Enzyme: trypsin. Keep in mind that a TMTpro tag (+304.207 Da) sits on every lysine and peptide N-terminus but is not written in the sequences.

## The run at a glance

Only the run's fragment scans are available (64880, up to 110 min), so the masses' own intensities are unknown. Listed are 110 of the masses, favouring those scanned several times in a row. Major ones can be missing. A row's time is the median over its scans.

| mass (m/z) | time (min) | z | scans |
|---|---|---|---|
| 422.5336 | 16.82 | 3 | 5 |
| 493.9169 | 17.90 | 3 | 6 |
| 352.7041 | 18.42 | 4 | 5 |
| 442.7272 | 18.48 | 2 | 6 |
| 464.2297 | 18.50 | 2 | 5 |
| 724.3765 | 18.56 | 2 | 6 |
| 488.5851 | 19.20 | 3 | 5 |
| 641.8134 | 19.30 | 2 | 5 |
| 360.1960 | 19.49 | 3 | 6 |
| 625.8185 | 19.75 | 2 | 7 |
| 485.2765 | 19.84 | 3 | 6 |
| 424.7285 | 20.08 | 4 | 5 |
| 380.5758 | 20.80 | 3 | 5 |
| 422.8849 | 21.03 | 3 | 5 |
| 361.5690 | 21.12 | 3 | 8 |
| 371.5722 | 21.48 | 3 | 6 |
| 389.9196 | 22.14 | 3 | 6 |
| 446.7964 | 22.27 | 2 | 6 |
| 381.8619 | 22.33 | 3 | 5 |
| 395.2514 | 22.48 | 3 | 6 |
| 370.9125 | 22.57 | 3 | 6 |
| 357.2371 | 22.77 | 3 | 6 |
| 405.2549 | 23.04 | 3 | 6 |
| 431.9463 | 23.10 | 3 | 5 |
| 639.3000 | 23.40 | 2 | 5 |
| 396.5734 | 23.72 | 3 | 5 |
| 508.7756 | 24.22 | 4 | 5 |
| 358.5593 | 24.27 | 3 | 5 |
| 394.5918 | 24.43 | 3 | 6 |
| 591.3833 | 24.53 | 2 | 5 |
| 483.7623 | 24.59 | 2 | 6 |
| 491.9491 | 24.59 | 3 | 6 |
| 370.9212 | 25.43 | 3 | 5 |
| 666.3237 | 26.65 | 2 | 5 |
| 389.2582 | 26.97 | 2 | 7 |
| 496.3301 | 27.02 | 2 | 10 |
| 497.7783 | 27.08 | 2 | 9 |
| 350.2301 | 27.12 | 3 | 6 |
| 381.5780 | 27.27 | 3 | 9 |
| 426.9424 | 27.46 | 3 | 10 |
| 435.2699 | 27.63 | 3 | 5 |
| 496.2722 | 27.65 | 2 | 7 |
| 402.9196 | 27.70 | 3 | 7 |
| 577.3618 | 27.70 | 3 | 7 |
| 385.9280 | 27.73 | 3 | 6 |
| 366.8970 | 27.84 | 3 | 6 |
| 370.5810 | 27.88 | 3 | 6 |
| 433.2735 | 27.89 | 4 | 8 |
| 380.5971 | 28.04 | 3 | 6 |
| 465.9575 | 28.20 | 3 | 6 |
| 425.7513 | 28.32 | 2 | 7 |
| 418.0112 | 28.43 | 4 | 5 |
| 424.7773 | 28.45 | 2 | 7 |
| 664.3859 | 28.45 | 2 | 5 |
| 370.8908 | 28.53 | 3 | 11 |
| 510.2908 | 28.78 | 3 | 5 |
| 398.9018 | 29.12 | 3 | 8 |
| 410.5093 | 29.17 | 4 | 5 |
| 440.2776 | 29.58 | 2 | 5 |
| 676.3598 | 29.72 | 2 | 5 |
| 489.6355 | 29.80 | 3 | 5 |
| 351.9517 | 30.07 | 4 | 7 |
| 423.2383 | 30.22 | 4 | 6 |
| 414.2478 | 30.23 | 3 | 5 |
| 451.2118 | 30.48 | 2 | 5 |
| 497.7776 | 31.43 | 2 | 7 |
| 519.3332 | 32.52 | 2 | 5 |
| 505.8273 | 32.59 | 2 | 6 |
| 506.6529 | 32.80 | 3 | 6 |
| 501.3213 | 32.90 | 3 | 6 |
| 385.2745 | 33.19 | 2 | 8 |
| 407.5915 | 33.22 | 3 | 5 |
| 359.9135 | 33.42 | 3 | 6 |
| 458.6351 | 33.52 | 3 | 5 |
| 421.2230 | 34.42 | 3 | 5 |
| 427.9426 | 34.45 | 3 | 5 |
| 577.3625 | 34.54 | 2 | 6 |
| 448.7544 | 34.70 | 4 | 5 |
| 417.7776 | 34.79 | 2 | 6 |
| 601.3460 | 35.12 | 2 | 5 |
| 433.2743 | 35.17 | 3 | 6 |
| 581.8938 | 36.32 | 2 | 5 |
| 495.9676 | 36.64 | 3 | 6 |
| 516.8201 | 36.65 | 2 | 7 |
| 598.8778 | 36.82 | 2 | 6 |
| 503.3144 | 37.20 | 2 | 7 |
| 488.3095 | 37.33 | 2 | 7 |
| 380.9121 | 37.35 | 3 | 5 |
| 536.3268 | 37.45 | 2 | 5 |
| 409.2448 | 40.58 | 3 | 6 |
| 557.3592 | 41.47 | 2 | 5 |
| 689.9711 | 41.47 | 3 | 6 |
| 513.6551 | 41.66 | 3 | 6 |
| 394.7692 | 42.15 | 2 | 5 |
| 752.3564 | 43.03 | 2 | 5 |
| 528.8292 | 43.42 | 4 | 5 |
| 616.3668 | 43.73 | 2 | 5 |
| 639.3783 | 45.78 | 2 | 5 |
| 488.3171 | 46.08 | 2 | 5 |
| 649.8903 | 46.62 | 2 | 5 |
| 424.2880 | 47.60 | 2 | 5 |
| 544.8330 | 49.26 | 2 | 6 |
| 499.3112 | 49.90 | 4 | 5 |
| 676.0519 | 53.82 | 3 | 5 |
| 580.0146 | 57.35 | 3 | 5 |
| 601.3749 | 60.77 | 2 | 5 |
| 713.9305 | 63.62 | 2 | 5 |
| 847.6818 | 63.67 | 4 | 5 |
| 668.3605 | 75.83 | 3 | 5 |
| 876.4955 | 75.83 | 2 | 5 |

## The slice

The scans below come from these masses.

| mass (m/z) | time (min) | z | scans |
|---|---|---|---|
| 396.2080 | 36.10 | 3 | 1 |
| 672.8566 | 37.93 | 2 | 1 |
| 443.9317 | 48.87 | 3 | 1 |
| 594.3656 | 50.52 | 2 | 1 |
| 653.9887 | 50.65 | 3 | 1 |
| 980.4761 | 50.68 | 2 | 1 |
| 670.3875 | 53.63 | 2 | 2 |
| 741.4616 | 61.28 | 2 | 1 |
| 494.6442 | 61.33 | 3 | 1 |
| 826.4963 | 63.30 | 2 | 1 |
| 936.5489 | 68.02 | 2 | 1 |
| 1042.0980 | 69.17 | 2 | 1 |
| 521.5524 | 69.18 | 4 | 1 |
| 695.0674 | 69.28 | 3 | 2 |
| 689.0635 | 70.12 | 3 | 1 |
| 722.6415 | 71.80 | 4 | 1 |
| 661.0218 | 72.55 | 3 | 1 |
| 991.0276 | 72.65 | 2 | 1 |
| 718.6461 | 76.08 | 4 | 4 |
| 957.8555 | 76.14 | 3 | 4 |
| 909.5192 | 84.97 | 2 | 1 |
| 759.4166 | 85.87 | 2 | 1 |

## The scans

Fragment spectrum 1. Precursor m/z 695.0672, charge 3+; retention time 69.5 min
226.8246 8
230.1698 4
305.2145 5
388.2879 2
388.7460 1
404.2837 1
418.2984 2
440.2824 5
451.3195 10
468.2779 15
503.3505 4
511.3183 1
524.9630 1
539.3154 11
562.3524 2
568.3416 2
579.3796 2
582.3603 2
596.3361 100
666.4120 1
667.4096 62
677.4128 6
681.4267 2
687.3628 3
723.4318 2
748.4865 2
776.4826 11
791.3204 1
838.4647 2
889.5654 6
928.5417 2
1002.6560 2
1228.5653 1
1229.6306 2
Likeliest peptide: ITTGVLLNEDGSQK
Est. probability: 99%
Fragment assignments:
305.21 tag ion
418.30 b1
451.32 y1
562.35 y2-NH3
579.38 y2
666.41 y3
677.41 b4
723.43 y4
748.49 a5
776.48 b5
838.46 y5
889.57 b6
1002.66 b7

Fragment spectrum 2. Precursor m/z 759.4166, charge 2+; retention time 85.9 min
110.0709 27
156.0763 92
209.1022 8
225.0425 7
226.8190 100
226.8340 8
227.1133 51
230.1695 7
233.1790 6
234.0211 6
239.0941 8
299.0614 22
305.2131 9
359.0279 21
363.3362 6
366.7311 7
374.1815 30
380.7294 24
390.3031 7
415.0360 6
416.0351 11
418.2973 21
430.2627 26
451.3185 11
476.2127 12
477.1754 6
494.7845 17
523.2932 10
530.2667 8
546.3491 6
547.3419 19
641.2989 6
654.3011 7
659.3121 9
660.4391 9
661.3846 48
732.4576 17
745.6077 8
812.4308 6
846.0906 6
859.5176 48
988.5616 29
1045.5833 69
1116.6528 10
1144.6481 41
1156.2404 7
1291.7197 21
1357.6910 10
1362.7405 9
Likeliest peptide: LENVVEGVFAH
Est. probability: 99%
Fragment assignments:
110.07 immonium H
156.08 y1
209.10 y2-H2O
227.11 y2
305.21 tag ion
374.18 y3
390.30 a1
418.30 b1
530.27 y5
547.34 b2
641.30 y6-H2O
659.31 y6
661.38 b3
859.52 b5
988.56 b6
1045.58 b7
1116.65 a8
1144.65 b8
1291.72 b9

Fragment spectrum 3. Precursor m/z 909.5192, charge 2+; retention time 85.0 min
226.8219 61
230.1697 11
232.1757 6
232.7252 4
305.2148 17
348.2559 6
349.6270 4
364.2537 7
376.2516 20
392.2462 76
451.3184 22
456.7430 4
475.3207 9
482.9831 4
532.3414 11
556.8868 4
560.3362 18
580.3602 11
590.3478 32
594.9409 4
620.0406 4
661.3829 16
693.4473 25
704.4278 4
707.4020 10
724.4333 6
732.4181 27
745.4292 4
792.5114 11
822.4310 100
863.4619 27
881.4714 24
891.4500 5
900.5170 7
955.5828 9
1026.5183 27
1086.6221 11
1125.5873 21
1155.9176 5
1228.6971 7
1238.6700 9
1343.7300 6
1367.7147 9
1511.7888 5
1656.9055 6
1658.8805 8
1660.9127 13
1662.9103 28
Likeliest peptide: AVDAAMYVLEK
Est. probability: 99%
Fragment assignments:
305.21 tag ion
348.26 a1
376.25 b1
451.32 y1
475.32 b2
580.36 y2
590.35 b3
661.38 b4
693.45 y3
704.43 a5
732.42 b5
792.51 y4
863.46 b6
900.52 prec-H2O²⁺
955.58 y5
1026.52 b7
1086.62 y6
1125.59 b8
1228.70 y8
1238.67 b9
1343.73 y9
1367.71 b10

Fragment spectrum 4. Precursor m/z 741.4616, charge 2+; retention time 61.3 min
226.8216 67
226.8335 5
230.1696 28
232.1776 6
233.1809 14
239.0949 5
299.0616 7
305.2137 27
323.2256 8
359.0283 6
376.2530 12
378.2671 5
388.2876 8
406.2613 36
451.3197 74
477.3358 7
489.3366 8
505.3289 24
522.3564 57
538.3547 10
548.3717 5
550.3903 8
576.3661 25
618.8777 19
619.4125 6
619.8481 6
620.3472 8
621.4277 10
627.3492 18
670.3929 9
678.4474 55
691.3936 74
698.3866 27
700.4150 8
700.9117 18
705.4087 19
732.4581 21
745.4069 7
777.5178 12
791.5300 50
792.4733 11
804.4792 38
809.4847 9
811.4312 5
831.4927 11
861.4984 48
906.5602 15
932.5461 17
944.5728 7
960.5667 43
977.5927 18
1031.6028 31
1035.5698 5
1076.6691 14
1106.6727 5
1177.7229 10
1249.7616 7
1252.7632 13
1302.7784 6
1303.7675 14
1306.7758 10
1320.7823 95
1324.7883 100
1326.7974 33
Likeliest peptide: ALTDVGAVK
Est. probability: 99%
Fragment assignments:
305.21 tag ion
376.25 b1
451.32 y1
489.34 b2
550.39 y2
621.43 y3
678.45 y4
705.41 b4
732.46 prec-H2O²⁺
777.52 y5
804.48 b5
861.50 b6
932.55 b7
1031.60 b8
1106.67 y8

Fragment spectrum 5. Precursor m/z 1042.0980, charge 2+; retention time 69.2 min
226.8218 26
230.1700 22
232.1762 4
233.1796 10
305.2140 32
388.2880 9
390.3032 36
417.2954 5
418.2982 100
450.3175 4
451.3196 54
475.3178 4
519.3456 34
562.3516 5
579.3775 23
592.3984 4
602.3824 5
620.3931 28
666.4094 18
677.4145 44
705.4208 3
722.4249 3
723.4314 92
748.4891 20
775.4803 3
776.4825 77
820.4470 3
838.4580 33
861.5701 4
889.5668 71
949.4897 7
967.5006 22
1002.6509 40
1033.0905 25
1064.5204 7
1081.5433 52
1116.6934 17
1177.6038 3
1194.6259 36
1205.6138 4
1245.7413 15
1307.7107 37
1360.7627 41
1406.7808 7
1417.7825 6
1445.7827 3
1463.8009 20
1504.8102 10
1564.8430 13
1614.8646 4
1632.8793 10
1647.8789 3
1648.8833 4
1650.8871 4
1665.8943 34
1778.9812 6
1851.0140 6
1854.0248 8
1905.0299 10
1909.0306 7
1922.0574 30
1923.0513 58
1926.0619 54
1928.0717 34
The same neutral mass as scan 1, at another charge and at about the same time. The peaks in common include scan 1's b5, b6, b7, y1, y2, y3, y4 and y5.
Likeliest peptide: ITTGVLLNEDGSQK
Est. probability: 99%
Fragment assignments:
305.21 tag ion
390.30 a1
418.30 b1
451.32 y1
519.35 b2
562.35 y2-NH3
579.38 y2
592.40 a3
602.38 b3-H2O
620.39 b3
666.41 y3
677.41 b4
705.42 y4-H2O
723.43 y4
748.49 a5
776.48 b5
820.45 y5-H2O
838.46 y5
861.57 a6
889.57 b6
949.49 y6-H2O
967.50 y6
1002.65 b7
1033.09 prec-H2O²⁺
1064.52 y7-NH3
1081.54 y7
1116.69 b8
1177.60 y8-NH3
1194.63 y8
1245.74 b9
1307.71 y9
1360.76 b10
1406.78 y10
1417.78 b11
1445.78 y11-H2O
1463.80 y11
1504.81 b12
1564.84 y12
1614.86 b13-H2O
1632.88 b13
1647.88 y13-H2O
1648.88 y13-NH3
1665.89 y13

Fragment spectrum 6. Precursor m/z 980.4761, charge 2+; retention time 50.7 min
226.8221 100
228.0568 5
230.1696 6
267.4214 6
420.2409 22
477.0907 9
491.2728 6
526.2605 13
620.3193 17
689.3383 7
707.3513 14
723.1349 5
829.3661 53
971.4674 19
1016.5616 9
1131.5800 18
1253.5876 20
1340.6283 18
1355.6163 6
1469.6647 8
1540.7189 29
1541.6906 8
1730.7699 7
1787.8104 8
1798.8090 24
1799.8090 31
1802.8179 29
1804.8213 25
Likeliest peptide: DAESPVLDSSETYSR
Est. probability: 99%
Fragment assignments:
420.24 b1
491.27 b2
526.26 y4
620.32 b3
689.34 b4-H2O
707.35 b4
829.37 y7
971.47 prec-H2O²⁺
1016.56 b7
1131.58 b8
1253.59 y11
1340.63 y12
1469.66 y13
1540.72 y14

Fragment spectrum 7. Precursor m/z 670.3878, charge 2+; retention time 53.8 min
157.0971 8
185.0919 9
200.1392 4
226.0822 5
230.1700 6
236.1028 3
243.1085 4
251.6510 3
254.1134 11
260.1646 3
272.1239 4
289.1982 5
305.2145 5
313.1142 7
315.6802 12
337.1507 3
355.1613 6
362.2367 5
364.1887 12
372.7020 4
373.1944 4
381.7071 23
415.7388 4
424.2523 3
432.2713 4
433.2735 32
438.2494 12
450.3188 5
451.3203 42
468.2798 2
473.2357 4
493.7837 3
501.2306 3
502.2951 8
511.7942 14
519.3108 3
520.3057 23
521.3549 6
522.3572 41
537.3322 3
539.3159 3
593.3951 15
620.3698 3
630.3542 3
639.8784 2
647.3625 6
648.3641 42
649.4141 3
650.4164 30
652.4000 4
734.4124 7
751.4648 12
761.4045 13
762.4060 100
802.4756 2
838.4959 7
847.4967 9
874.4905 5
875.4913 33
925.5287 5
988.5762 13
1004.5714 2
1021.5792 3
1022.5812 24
Likeliest peptide: none found
Several fragments fit a peptide of similar m/z: GASQNIIPSSTGAAK (3+, m/z 670.72): b2 433.27, y1 451.32, b3 520.31, y2 522.36, y3 593.40, b4 648.36, y4 650.42, y5 751.46, b5 762.41, y6 838.50, b6 875.49, y7 925.53, b7 988.58, y8 1022.58

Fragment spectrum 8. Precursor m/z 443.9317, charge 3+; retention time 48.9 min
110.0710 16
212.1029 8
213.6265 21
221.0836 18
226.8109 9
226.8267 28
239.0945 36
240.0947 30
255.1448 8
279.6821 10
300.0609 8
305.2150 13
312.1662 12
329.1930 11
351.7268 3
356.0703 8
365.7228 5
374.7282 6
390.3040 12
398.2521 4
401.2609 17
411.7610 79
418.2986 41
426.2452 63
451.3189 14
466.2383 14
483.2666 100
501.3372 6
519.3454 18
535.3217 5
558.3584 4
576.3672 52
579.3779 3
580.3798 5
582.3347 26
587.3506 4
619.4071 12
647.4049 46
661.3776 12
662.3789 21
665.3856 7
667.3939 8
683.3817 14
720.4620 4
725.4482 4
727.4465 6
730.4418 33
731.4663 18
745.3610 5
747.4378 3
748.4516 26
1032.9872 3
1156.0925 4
Likeliest peptide: LTGATVGPGPR
Est. probability: 99%
Fragment assignments:
212.10 internal-GPG
213.63 y4²⁺
255.14 y2-NH3
305.22 tag ion
312.17 y3-NH3
329.19 y3
390.30 a1
418.30 b1
426.25 y4
466.24 y5-NH3
483.27 y5
501.34 b2-H2O
519.35 b2
558.36 b3-H2O
576.37 b3
582.33 y6
619.41 a4
647.40 b4
683.38 y7
720.46 a5
730.44 b5-H2O
748.45 b5

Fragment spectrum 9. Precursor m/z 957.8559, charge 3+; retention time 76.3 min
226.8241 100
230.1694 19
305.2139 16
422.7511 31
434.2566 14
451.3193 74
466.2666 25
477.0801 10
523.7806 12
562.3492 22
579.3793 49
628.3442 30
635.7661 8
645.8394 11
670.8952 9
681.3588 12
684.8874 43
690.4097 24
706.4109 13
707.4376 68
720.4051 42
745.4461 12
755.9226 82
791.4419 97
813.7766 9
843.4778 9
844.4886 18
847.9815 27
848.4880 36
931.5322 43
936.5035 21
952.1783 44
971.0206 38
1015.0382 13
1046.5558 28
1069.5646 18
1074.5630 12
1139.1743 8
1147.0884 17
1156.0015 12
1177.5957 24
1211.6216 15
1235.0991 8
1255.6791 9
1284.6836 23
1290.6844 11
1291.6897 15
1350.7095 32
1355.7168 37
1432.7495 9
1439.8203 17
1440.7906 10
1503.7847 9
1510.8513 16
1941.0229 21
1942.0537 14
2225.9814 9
Likeliest peptide: EMKEELAAALMDSHQQK
Est. probability: 99%
Fragment assignments:
305.21 tag ion
422.75 y4²⁺
434.26 b1
451.32 y1
466.27 y5²⁺
523.78 y6²⁺
562.35 y2-NH3
579.38 y2
628.34 b5²⁺
645.84 y8²⁺
681.36 y9²⁺
684.89 b6²⁺
690.41 y3-NH3
707.44 y3
720.41 b7²⁺
755.92 b8²⁺
791.44 b9²⁺
844.49 y4
847.98 b10²⁺
848.49 b10²⁺+i
931.53 y5
952.18 prec-NH3³⁺
971.02 b12²⁺
1046.56 y6
1074.56 b14-NH3²⁺
1147.09 b15²⁺
1177.60 y7
1255.68 b5
1290.68 y8
1291.69 y8+i
1432.75 y10
1439.82 b7
1503.78 y11
1510.85 b8
1941.02 b12

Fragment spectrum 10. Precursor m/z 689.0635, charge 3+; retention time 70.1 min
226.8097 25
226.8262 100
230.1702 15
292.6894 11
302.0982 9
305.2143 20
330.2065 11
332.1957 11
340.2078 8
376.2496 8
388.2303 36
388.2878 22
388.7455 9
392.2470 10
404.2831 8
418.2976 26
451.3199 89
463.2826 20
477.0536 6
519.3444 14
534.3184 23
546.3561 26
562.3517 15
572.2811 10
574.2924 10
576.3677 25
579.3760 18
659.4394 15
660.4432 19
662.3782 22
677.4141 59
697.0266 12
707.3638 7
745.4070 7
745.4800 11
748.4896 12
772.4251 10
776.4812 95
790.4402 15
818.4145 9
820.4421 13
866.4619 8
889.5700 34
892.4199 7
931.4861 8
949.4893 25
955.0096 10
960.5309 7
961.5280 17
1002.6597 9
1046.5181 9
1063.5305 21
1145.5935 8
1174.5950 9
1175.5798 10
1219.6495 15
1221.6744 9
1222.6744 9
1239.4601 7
Against scan 1, this peptide measures about 18.01 Da lighter. The peaks in common include scan 1's b1, b4, b5, b6, y1 and y2. Shifted by that mass: scan 1's y5 to 820.44.
Likeliest peptide: ITTGVLLNED[Dehydrated]GSQK
Est. probability: 50%
Lower-ranked matches: ITTGVLLNEDGS[Dehydrated]QK 35%; something unlisted 15%
The fragments leave the site open.
Fragment assignments for the leading candidate:
305.21 tag ion
418.30 b1
451.32 y1
519.34 b2
562.35 y2-NH3
579.38 y2
677.41 b4
748.49 a5
776.48 b5
820.44 y5
889.57 b6
931.49 y6-H2O
949.49 y6
1063.53 y7

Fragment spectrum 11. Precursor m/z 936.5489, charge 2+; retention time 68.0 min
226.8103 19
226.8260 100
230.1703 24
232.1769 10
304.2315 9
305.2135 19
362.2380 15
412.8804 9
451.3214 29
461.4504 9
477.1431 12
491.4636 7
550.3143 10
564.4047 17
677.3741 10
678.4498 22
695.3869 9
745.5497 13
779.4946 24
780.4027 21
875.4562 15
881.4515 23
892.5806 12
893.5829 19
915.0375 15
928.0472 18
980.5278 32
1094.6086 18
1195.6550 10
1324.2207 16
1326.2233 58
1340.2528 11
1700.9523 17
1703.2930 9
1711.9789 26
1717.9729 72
Likeliest peptide: GSTTETVLTNLK
Est. probability: 99%
Fragment assignments:
305.21 tag ion
362.24 b1
451.32 y1
550.31 b3
564.40 y2
678.45 y3
779.49 y4
780.40 b5
881.45 b6
892.58 y5
928.05 prec-NH3²⁺
980.53 b7

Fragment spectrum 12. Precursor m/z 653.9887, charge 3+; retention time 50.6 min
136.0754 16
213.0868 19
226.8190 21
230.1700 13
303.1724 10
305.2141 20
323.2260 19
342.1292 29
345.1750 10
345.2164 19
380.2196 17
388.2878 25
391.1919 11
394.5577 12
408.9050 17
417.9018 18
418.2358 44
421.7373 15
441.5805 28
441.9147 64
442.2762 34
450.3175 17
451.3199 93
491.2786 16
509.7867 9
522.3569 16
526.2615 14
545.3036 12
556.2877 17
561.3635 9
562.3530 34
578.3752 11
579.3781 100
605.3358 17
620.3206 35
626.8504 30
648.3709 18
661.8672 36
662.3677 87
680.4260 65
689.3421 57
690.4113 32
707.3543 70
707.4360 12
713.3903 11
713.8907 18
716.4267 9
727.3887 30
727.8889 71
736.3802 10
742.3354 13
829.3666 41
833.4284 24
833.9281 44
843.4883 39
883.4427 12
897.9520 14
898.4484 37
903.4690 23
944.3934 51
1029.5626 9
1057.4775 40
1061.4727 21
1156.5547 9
The same neutral mass as scan 6, at another charge and at about the same time. Recurring here: that scan's b2, b3, b4, y4 and y7.
Likeliest peptide: DAESPVLDSSETYSR
Est. probability: 99%
Fragment assignments:
136.08 immonium Y
305.21 tag ion
491.28 b2
526.26 y4
620.32 b3
689.34 b4-H2O
707.35 b4
742.34 y6
829.37 y7
903.47 b6
944.39 y8
1057.48 y9
1156.55 y10

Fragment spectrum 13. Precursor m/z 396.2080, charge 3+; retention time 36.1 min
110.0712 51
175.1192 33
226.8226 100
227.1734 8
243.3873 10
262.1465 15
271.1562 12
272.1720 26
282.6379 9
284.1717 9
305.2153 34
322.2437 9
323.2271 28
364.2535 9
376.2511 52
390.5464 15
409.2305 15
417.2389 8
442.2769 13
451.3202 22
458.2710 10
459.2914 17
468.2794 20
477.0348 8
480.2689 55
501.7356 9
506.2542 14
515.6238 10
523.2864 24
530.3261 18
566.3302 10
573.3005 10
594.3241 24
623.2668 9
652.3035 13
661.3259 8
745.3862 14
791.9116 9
Likeliest peptide: no reliable match

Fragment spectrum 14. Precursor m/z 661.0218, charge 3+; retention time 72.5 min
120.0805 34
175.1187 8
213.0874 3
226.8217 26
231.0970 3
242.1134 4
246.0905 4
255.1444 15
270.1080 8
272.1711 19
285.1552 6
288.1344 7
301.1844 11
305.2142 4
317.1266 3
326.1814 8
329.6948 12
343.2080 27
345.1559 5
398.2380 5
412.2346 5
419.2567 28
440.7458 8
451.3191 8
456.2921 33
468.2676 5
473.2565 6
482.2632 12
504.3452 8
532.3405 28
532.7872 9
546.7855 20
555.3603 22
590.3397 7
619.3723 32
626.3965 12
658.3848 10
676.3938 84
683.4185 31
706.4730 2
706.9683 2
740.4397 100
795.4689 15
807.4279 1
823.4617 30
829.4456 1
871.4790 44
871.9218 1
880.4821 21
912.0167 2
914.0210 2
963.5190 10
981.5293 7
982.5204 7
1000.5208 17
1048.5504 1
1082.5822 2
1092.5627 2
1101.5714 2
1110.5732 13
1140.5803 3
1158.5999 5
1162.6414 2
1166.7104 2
Likeliest peptide: NISGFGTEMGGAVIAPR
Est. probability: 99%
Fragment assignments:
120.08 immonium F
175.12 y1
213.09 internal-TE-H2O
231.10 internal-TE
246.09 internal-MGG
255.14 y2-NH3
272.17 y2
285.16 internal-GGAV
305.21 tag ion
317.13 internal-MGGA
326.18 y3-NH3
343.21 y3
419.26 b1
456.29 y4
504.35 a2
532.34 b2
555.36 y5
619.37 b3
626.40 y6
658.38 b4-H2O
676.39 b4
683.42 y7
740.44 y8
795.47 a5
823.46 b5
871.48 y9
880.48 b6
963.52 b7-H2O
981.53 b7
982.52 y10-H2O
1000.52 y10
1082.58 a8
1092.56 b8-H2O
1101.57 y11
1110.57 b8
1140.58 y12-H2O
1158.60 y12

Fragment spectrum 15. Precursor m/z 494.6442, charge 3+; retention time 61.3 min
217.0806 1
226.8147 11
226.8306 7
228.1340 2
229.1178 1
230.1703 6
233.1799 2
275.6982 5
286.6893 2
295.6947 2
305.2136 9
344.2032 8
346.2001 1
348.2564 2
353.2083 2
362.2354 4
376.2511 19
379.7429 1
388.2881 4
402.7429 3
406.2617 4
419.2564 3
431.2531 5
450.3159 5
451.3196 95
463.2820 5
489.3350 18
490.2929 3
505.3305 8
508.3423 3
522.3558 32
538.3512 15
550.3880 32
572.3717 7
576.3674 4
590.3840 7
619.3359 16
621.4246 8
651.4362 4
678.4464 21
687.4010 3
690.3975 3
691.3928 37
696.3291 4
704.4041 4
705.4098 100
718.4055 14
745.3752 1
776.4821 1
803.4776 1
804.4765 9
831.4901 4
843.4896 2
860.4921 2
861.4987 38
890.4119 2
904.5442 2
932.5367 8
The same neutral mass as scan 4, at another charge and at about the same time. Shared peaks include scan 4's b4, b5, b6, b7, y1, y2, y3 and y4.
Likeliest peptide: ALTDVGAVK
Est. probability: 99%
Fragment assignments:
217.08 internal-TD
228.13 internal-VGA
275.70 y2²⁺
305.21 tag ion
348.26 a1
376.25 b1
451.32 y1
489.34 b2
550.39 y2
572.37 b3-H2O
590.38 b3
621.42 y3
678.45 y4
687.40 b4-H2O
705.41 b4
776.48 a5
804.48 b5
843.49 b6-H2O
861.50 b6
904.54 a7
932.54 b7

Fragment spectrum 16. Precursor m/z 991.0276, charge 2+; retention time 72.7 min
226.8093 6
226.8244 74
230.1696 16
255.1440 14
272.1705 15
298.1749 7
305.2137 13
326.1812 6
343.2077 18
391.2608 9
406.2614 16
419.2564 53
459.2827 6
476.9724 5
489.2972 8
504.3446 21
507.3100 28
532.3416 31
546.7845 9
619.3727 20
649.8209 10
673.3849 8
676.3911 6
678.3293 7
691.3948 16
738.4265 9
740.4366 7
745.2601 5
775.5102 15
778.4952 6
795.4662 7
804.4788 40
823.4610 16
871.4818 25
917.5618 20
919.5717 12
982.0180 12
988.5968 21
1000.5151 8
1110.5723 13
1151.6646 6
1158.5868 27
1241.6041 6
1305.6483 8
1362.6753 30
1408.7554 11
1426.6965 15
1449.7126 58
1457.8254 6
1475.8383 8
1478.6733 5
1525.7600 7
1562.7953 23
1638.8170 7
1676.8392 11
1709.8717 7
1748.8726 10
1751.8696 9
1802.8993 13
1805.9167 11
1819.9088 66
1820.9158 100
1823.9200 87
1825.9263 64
The same neutral mass as scan 14, at another charge and at about the same time. Recurring here: scan 14's b5, b8, y2, y3, y8, y9, y10 and y12.
Likeliest peptide: NISGFGTEMGGAVIAPR
Est. probability: 99%
Fragment assignments:
255.14 y2-NH3
272.17 y2
305.21 tag ion
326.18 y3-NH3
343.21 y3
391.26 a1
419.26 b1
504.34 a2
532.34 b2
619.37 b3
676.39 b4
740.44 y8
795.47 a5
823.46 b5
871.48 y9
982.02 prec-H2O²⁺
1000.52 y10
1110.57 b8
1158.59 y12
1241.60 b9
1305.65 y13
1362.68 y14
1426.70 b12
1449.71 y15
1525.76 b13
1562.80 y16
1638.82 b14
1709.87 b15

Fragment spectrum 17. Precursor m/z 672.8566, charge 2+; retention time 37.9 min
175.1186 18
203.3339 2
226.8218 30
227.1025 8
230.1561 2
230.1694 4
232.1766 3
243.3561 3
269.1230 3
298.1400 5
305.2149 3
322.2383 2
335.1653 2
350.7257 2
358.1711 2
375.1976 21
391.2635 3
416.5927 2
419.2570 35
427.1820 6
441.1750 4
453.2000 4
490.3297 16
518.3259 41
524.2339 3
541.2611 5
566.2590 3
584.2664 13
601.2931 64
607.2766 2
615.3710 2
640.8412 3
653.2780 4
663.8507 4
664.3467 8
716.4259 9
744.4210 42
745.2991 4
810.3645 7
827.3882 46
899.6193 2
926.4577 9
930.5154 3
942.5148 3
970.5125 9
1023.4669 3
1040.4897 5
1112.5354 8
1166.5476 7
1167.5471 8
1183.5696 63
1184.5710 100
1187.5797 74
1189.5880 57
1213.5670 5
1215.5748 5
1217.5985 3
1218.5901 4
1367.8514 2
Likeliest peptide: NVPEPEAER
Est. probability: 99%
Fragment assignments:
175.12 y1
227.10 internal-PE
298.14 internal-PEA
305.21 tag ion
358.17 y3-NH3
375.20 y3
391.26 a1
419.26 b1
427.18 internal-EPEA
453.20 internal-PEPE
490.33 a2
518.33 b2
524.23 internal-PEPEA
584.27 y5-NH3
601.29 y5
653.28 internal-PEPEAE
663.85 prec-H2O²⁺
664.35 prec-NH3²⁺
716.43 a4
744.42 b4
810.36 y7-NH3
827.39 y7
926.46 y8
942.51 a6
970.51 b6

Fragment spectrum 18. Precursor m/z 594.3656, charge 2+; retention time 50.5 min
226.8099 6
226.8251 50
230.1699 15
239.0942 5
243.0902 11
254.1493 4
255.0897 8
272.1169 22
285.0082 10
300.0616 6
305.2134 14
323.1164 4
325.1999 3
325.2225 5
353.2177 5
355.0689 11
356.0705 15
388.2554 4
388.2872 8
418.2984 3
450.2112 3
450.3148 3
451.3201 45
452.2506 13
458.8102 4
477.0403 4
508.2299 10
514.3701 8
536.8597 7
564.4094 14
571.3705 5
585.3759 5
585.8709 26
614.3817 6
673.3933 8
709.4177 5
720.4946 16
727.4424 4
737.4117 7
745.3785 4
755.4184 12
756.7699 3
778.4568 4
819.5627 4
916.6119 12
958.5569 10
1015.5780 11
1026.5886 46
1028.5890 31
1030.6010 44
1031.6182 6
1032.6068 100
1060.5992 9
Likeliest peptide: not identified

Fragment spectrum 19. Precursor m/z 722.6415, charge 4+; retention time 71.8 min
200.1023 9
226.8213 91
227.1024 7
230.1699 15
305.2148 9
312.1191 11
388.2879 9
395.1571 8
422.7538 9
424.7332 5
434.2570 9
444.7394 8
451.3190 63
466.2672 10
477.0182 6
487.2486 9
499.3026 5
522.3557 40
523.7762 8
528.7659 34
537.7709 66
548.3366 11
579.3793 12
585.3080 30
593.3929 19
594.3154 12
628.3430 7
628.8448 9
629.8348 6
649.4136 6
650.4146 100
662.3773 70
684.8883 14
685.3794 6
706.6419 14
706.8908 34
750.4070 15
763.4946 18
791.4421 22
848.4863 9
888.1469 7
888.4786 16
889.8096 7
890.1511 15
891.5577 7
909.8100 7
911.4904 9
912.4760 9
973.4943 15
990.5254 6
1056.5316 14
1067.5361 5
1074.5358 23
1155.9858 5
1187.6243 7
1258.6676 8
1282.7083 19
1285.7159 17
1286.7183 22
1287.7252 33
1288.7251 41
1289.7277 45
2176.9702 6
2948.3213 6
Relative to scan 9, the neutral mass is about 15.99 Da heavier. Recurring here: scan 9's b5²⁺, b6²⁺, b9²⁺, y1, y2, y4²⁺, y5²⁺ and y6²⁺.
Likeliest peptide: EMKEELAAALM[Oxidation]DSHQQK
Est. probability: 90%
Fragment assignments:
305.21 tag ion
422.75 y4²⁺
434.26 b1
451.32 y1
466.27 y5²⁺
499.30 b3²⁺
523.78 y6²⁺
579.38 y2
628.34 b5²⁺
628.84 b5²⁺+i
684.89 b6²⁺
706.64 prec-CH4SO⁴⁺
706.89 prec-CH4SO⁴⁺+i
791.44 b9²⁺

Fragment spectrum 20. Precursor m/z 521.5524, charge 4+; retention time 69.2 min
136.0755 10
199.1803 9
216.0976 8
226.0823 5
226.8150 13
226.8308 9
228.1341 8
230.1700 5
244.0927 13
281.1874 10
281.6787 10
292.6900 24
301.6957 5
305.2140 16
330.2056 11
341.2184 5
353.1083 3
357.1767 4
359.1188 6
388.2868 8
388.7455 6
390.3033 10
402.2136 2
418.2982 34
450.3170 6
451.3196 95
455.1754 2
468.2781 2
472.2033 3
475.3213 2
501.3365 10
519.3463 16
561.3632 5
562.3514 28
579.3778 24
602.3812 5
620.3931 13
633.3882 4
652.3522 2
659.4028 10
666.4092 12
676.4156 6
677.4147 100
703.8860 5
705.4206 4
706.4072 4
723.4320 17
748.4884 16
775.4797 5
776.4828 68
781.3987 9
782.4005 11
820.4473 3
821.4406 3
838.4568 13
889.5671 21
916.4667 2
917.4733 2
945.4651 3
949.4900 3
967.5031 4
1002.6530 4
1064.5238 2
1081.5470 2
Same neutral mass as scan 1, at another charge and at about the same time. Shared peaks include scan 1's b5, b6, b7, y1, y2, y3, y4 and y5.
Likeliest peptide: ITTGVLLNEDGSQK
Est. probability: 99%
Fragment assignments:
216.10 internal-SQ
226.08 internal-NE-H2O
228.13 internal-LN
244.09 internal-NE
281.68 y2-NH3²⁺
305.21 tag ion
341.22 internal-LLN
357.18 internal-LNE
359.12 internal-NED
390.30 a1
418.30 b1
451.32 y1
472.20 internal-LNED
501.34 b2-H2O
519.35 b2
561.36 y2-H2O
562.35 y2-NH3
579.38 y2
602.38 b3-H2O
620.39 b3
659.40 b4-H2O
666.41 y3
677.41 b4
705.42 y4-H2O
706.41 y4-NH3
723.43 y4
748.49 a5
776.48 b5
820.45 y5-H2O
838.46 y5
889.57 b6
949.49 y6-H2O
967.50 y6
1002.65 b7
1064.52 y7-NH3
1081.55 y7

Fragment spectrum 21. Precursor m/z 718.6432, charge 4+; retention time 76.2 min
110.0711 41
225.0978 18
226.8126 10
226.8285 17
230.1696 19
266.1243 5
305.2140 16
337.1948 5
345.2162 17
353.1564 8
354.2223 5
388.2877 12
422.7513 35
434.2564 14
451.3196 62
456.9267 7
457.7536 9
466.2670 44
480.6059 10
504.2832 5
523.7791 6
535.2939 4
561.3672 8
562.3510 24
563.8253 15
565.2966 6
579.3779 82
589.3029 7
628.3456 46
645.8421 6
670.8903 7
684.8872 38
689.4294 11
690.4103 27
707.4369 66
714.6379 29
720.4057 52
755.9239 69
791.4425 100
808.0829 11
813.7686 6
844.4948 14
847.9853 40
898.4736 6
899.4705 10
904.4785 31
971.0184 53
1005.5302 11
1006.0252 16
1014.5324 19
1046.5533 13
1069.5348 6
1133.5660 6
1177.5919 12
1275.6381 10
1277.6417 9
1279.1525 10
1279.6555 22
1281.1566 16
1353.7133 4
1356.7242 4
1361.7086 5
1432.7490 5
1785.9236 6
Same neutral mass as scan 9, at another charge and at about the same time. Recurring here: scan 9's y4, y4²⁺, y5²⁺, y6, y6²⁺, y7, y8²⁺ and y10.
Likeliest peptide: EMKEELAAALMDSHQQK
Est. probability: 99%
Fragment assignments:
110.07 immonium H
225.10 internal-SH
266.12 internal-HQ
305.21 tag ion
353.16 internal-SHQ
354.22 y3²⁺
422.75 y4²⁺
434.26 b1
451.32 y1
457.75 y5-NH3²⁺
466.27 y5²⁺
523.78 y6²⁺
561.37 y2-H2O
562.35 y2-NH3
563.83 b4²⁺
565.30 b2
579.38 y2
589.30 y7²⁺
628.35 b5²⁺
645.84 y8²⁺
684.89 b6²⁺
689.43 y3-H2O
690.41 y3-NH3
707.44 y3
720.41 b7²⁺
755.92 b8²⁺
791.44 b9²⁺
844.49 y4
847.99 b10²⁺
971.02 b12²⁺
1005.53 b13-H2O²⁺
1006.03 b13-NH3²⁺
1014.53 b13²⁺
1046.55 y6
1177.59 y7
1361.71 y9
1432.75 y10

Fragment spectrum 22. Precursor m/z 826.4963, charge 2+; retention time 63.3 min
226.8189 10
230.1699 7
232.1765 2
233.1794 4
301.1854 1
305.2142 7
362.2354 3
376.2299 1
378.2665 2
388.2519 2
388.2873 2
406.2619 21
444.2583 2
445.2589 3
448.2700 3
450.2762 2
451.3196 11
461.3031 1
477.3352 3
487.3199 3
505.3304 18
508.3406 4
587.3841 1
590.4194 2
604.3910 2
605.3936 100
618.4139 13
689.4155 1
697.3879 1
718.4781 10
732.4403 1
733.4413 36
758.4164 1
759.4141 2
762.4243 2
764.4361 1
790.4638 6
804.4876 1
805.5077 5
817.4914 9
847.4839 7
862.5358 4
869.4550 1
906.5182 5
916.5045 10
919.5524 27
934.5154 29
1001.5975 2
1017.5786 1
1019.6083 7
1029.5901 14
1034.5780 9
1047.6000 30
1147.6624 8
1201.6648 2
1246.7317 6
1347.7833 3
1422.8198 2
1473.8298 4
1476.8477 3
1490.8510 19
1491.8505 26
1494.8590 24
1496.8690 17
Likeliest peptide: TVLDGGSLPGK
Est. probability: 99%
Fragment assignments:
305.21 tag ion
378.27 a1
406.26 b1
451.32 y1
477.34 a2
487.32 b2-H2O
505.33 b2
508.34 y2
587.38 y3-H2O
590.42 a3
605.39 y3
618.41 b3
718.48 y4
733.44 b4
790.46 b5
805.51 y5
817.49 prec-H2O²⁺
847.48 b6
862.54 y6
906.52 a7
916.50 b7-H2O
919.55 y7
934.52 b7
1019.61 a8
1029.59 b8-H2O
1034.58 y8
1047.60 b8
1147.66 y9
1201.66 b10
1246.73 y10

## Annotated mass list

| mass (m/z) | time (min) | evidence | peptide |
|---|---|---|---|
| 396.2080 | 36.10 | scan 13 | unlabelled |
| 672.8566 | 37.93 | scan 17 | NVPEPEAER |
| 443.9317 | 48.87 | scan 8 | LTGATVGPGPR |
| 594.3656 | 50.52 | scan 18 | unlabelled |
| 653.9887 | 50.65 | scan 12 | DAESPVLDSSETYSR |
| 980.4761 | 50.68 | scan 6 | DAESPVLDSSETYSR |
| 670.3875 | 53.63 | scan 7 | unlabelled |
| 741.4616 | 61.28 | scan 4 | ALTDVGAVK |
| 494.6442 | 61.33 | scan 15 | ALTDVGAVK |
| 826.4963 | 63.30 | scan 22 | TVLDGGSLPGK |
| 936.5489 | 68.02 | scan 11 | GSTTETVLTNLK |
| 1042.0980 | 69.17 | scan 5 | ITTGVLLNEDGSQK |
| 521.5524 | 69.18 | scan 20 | ITTGVLLNEDGSQK |
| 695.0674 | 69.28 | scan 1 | ITTGVLLNEDGSQK |
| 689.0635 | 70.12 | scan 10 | ITTGVLLNED[Dehydrated]GSQK (site uncertain) |
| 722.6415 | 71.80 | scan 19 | EMKEELAAALM[Oxidation]DSHQQK |
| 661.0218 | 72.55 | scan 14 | NISGFGTEMGGAVIAPR |
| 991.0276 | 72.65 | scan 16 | NISGFGTEMGGAVIAPR |
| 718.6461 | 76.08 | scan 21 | EMKEELAAALMDSHQQK |
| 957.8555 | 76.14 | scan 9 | EMKEELAAALMDSHQQK |
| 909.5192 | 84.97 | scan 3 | AVDAAMYVLEK |
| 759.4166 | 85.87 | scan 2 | LENVVEGVFAH |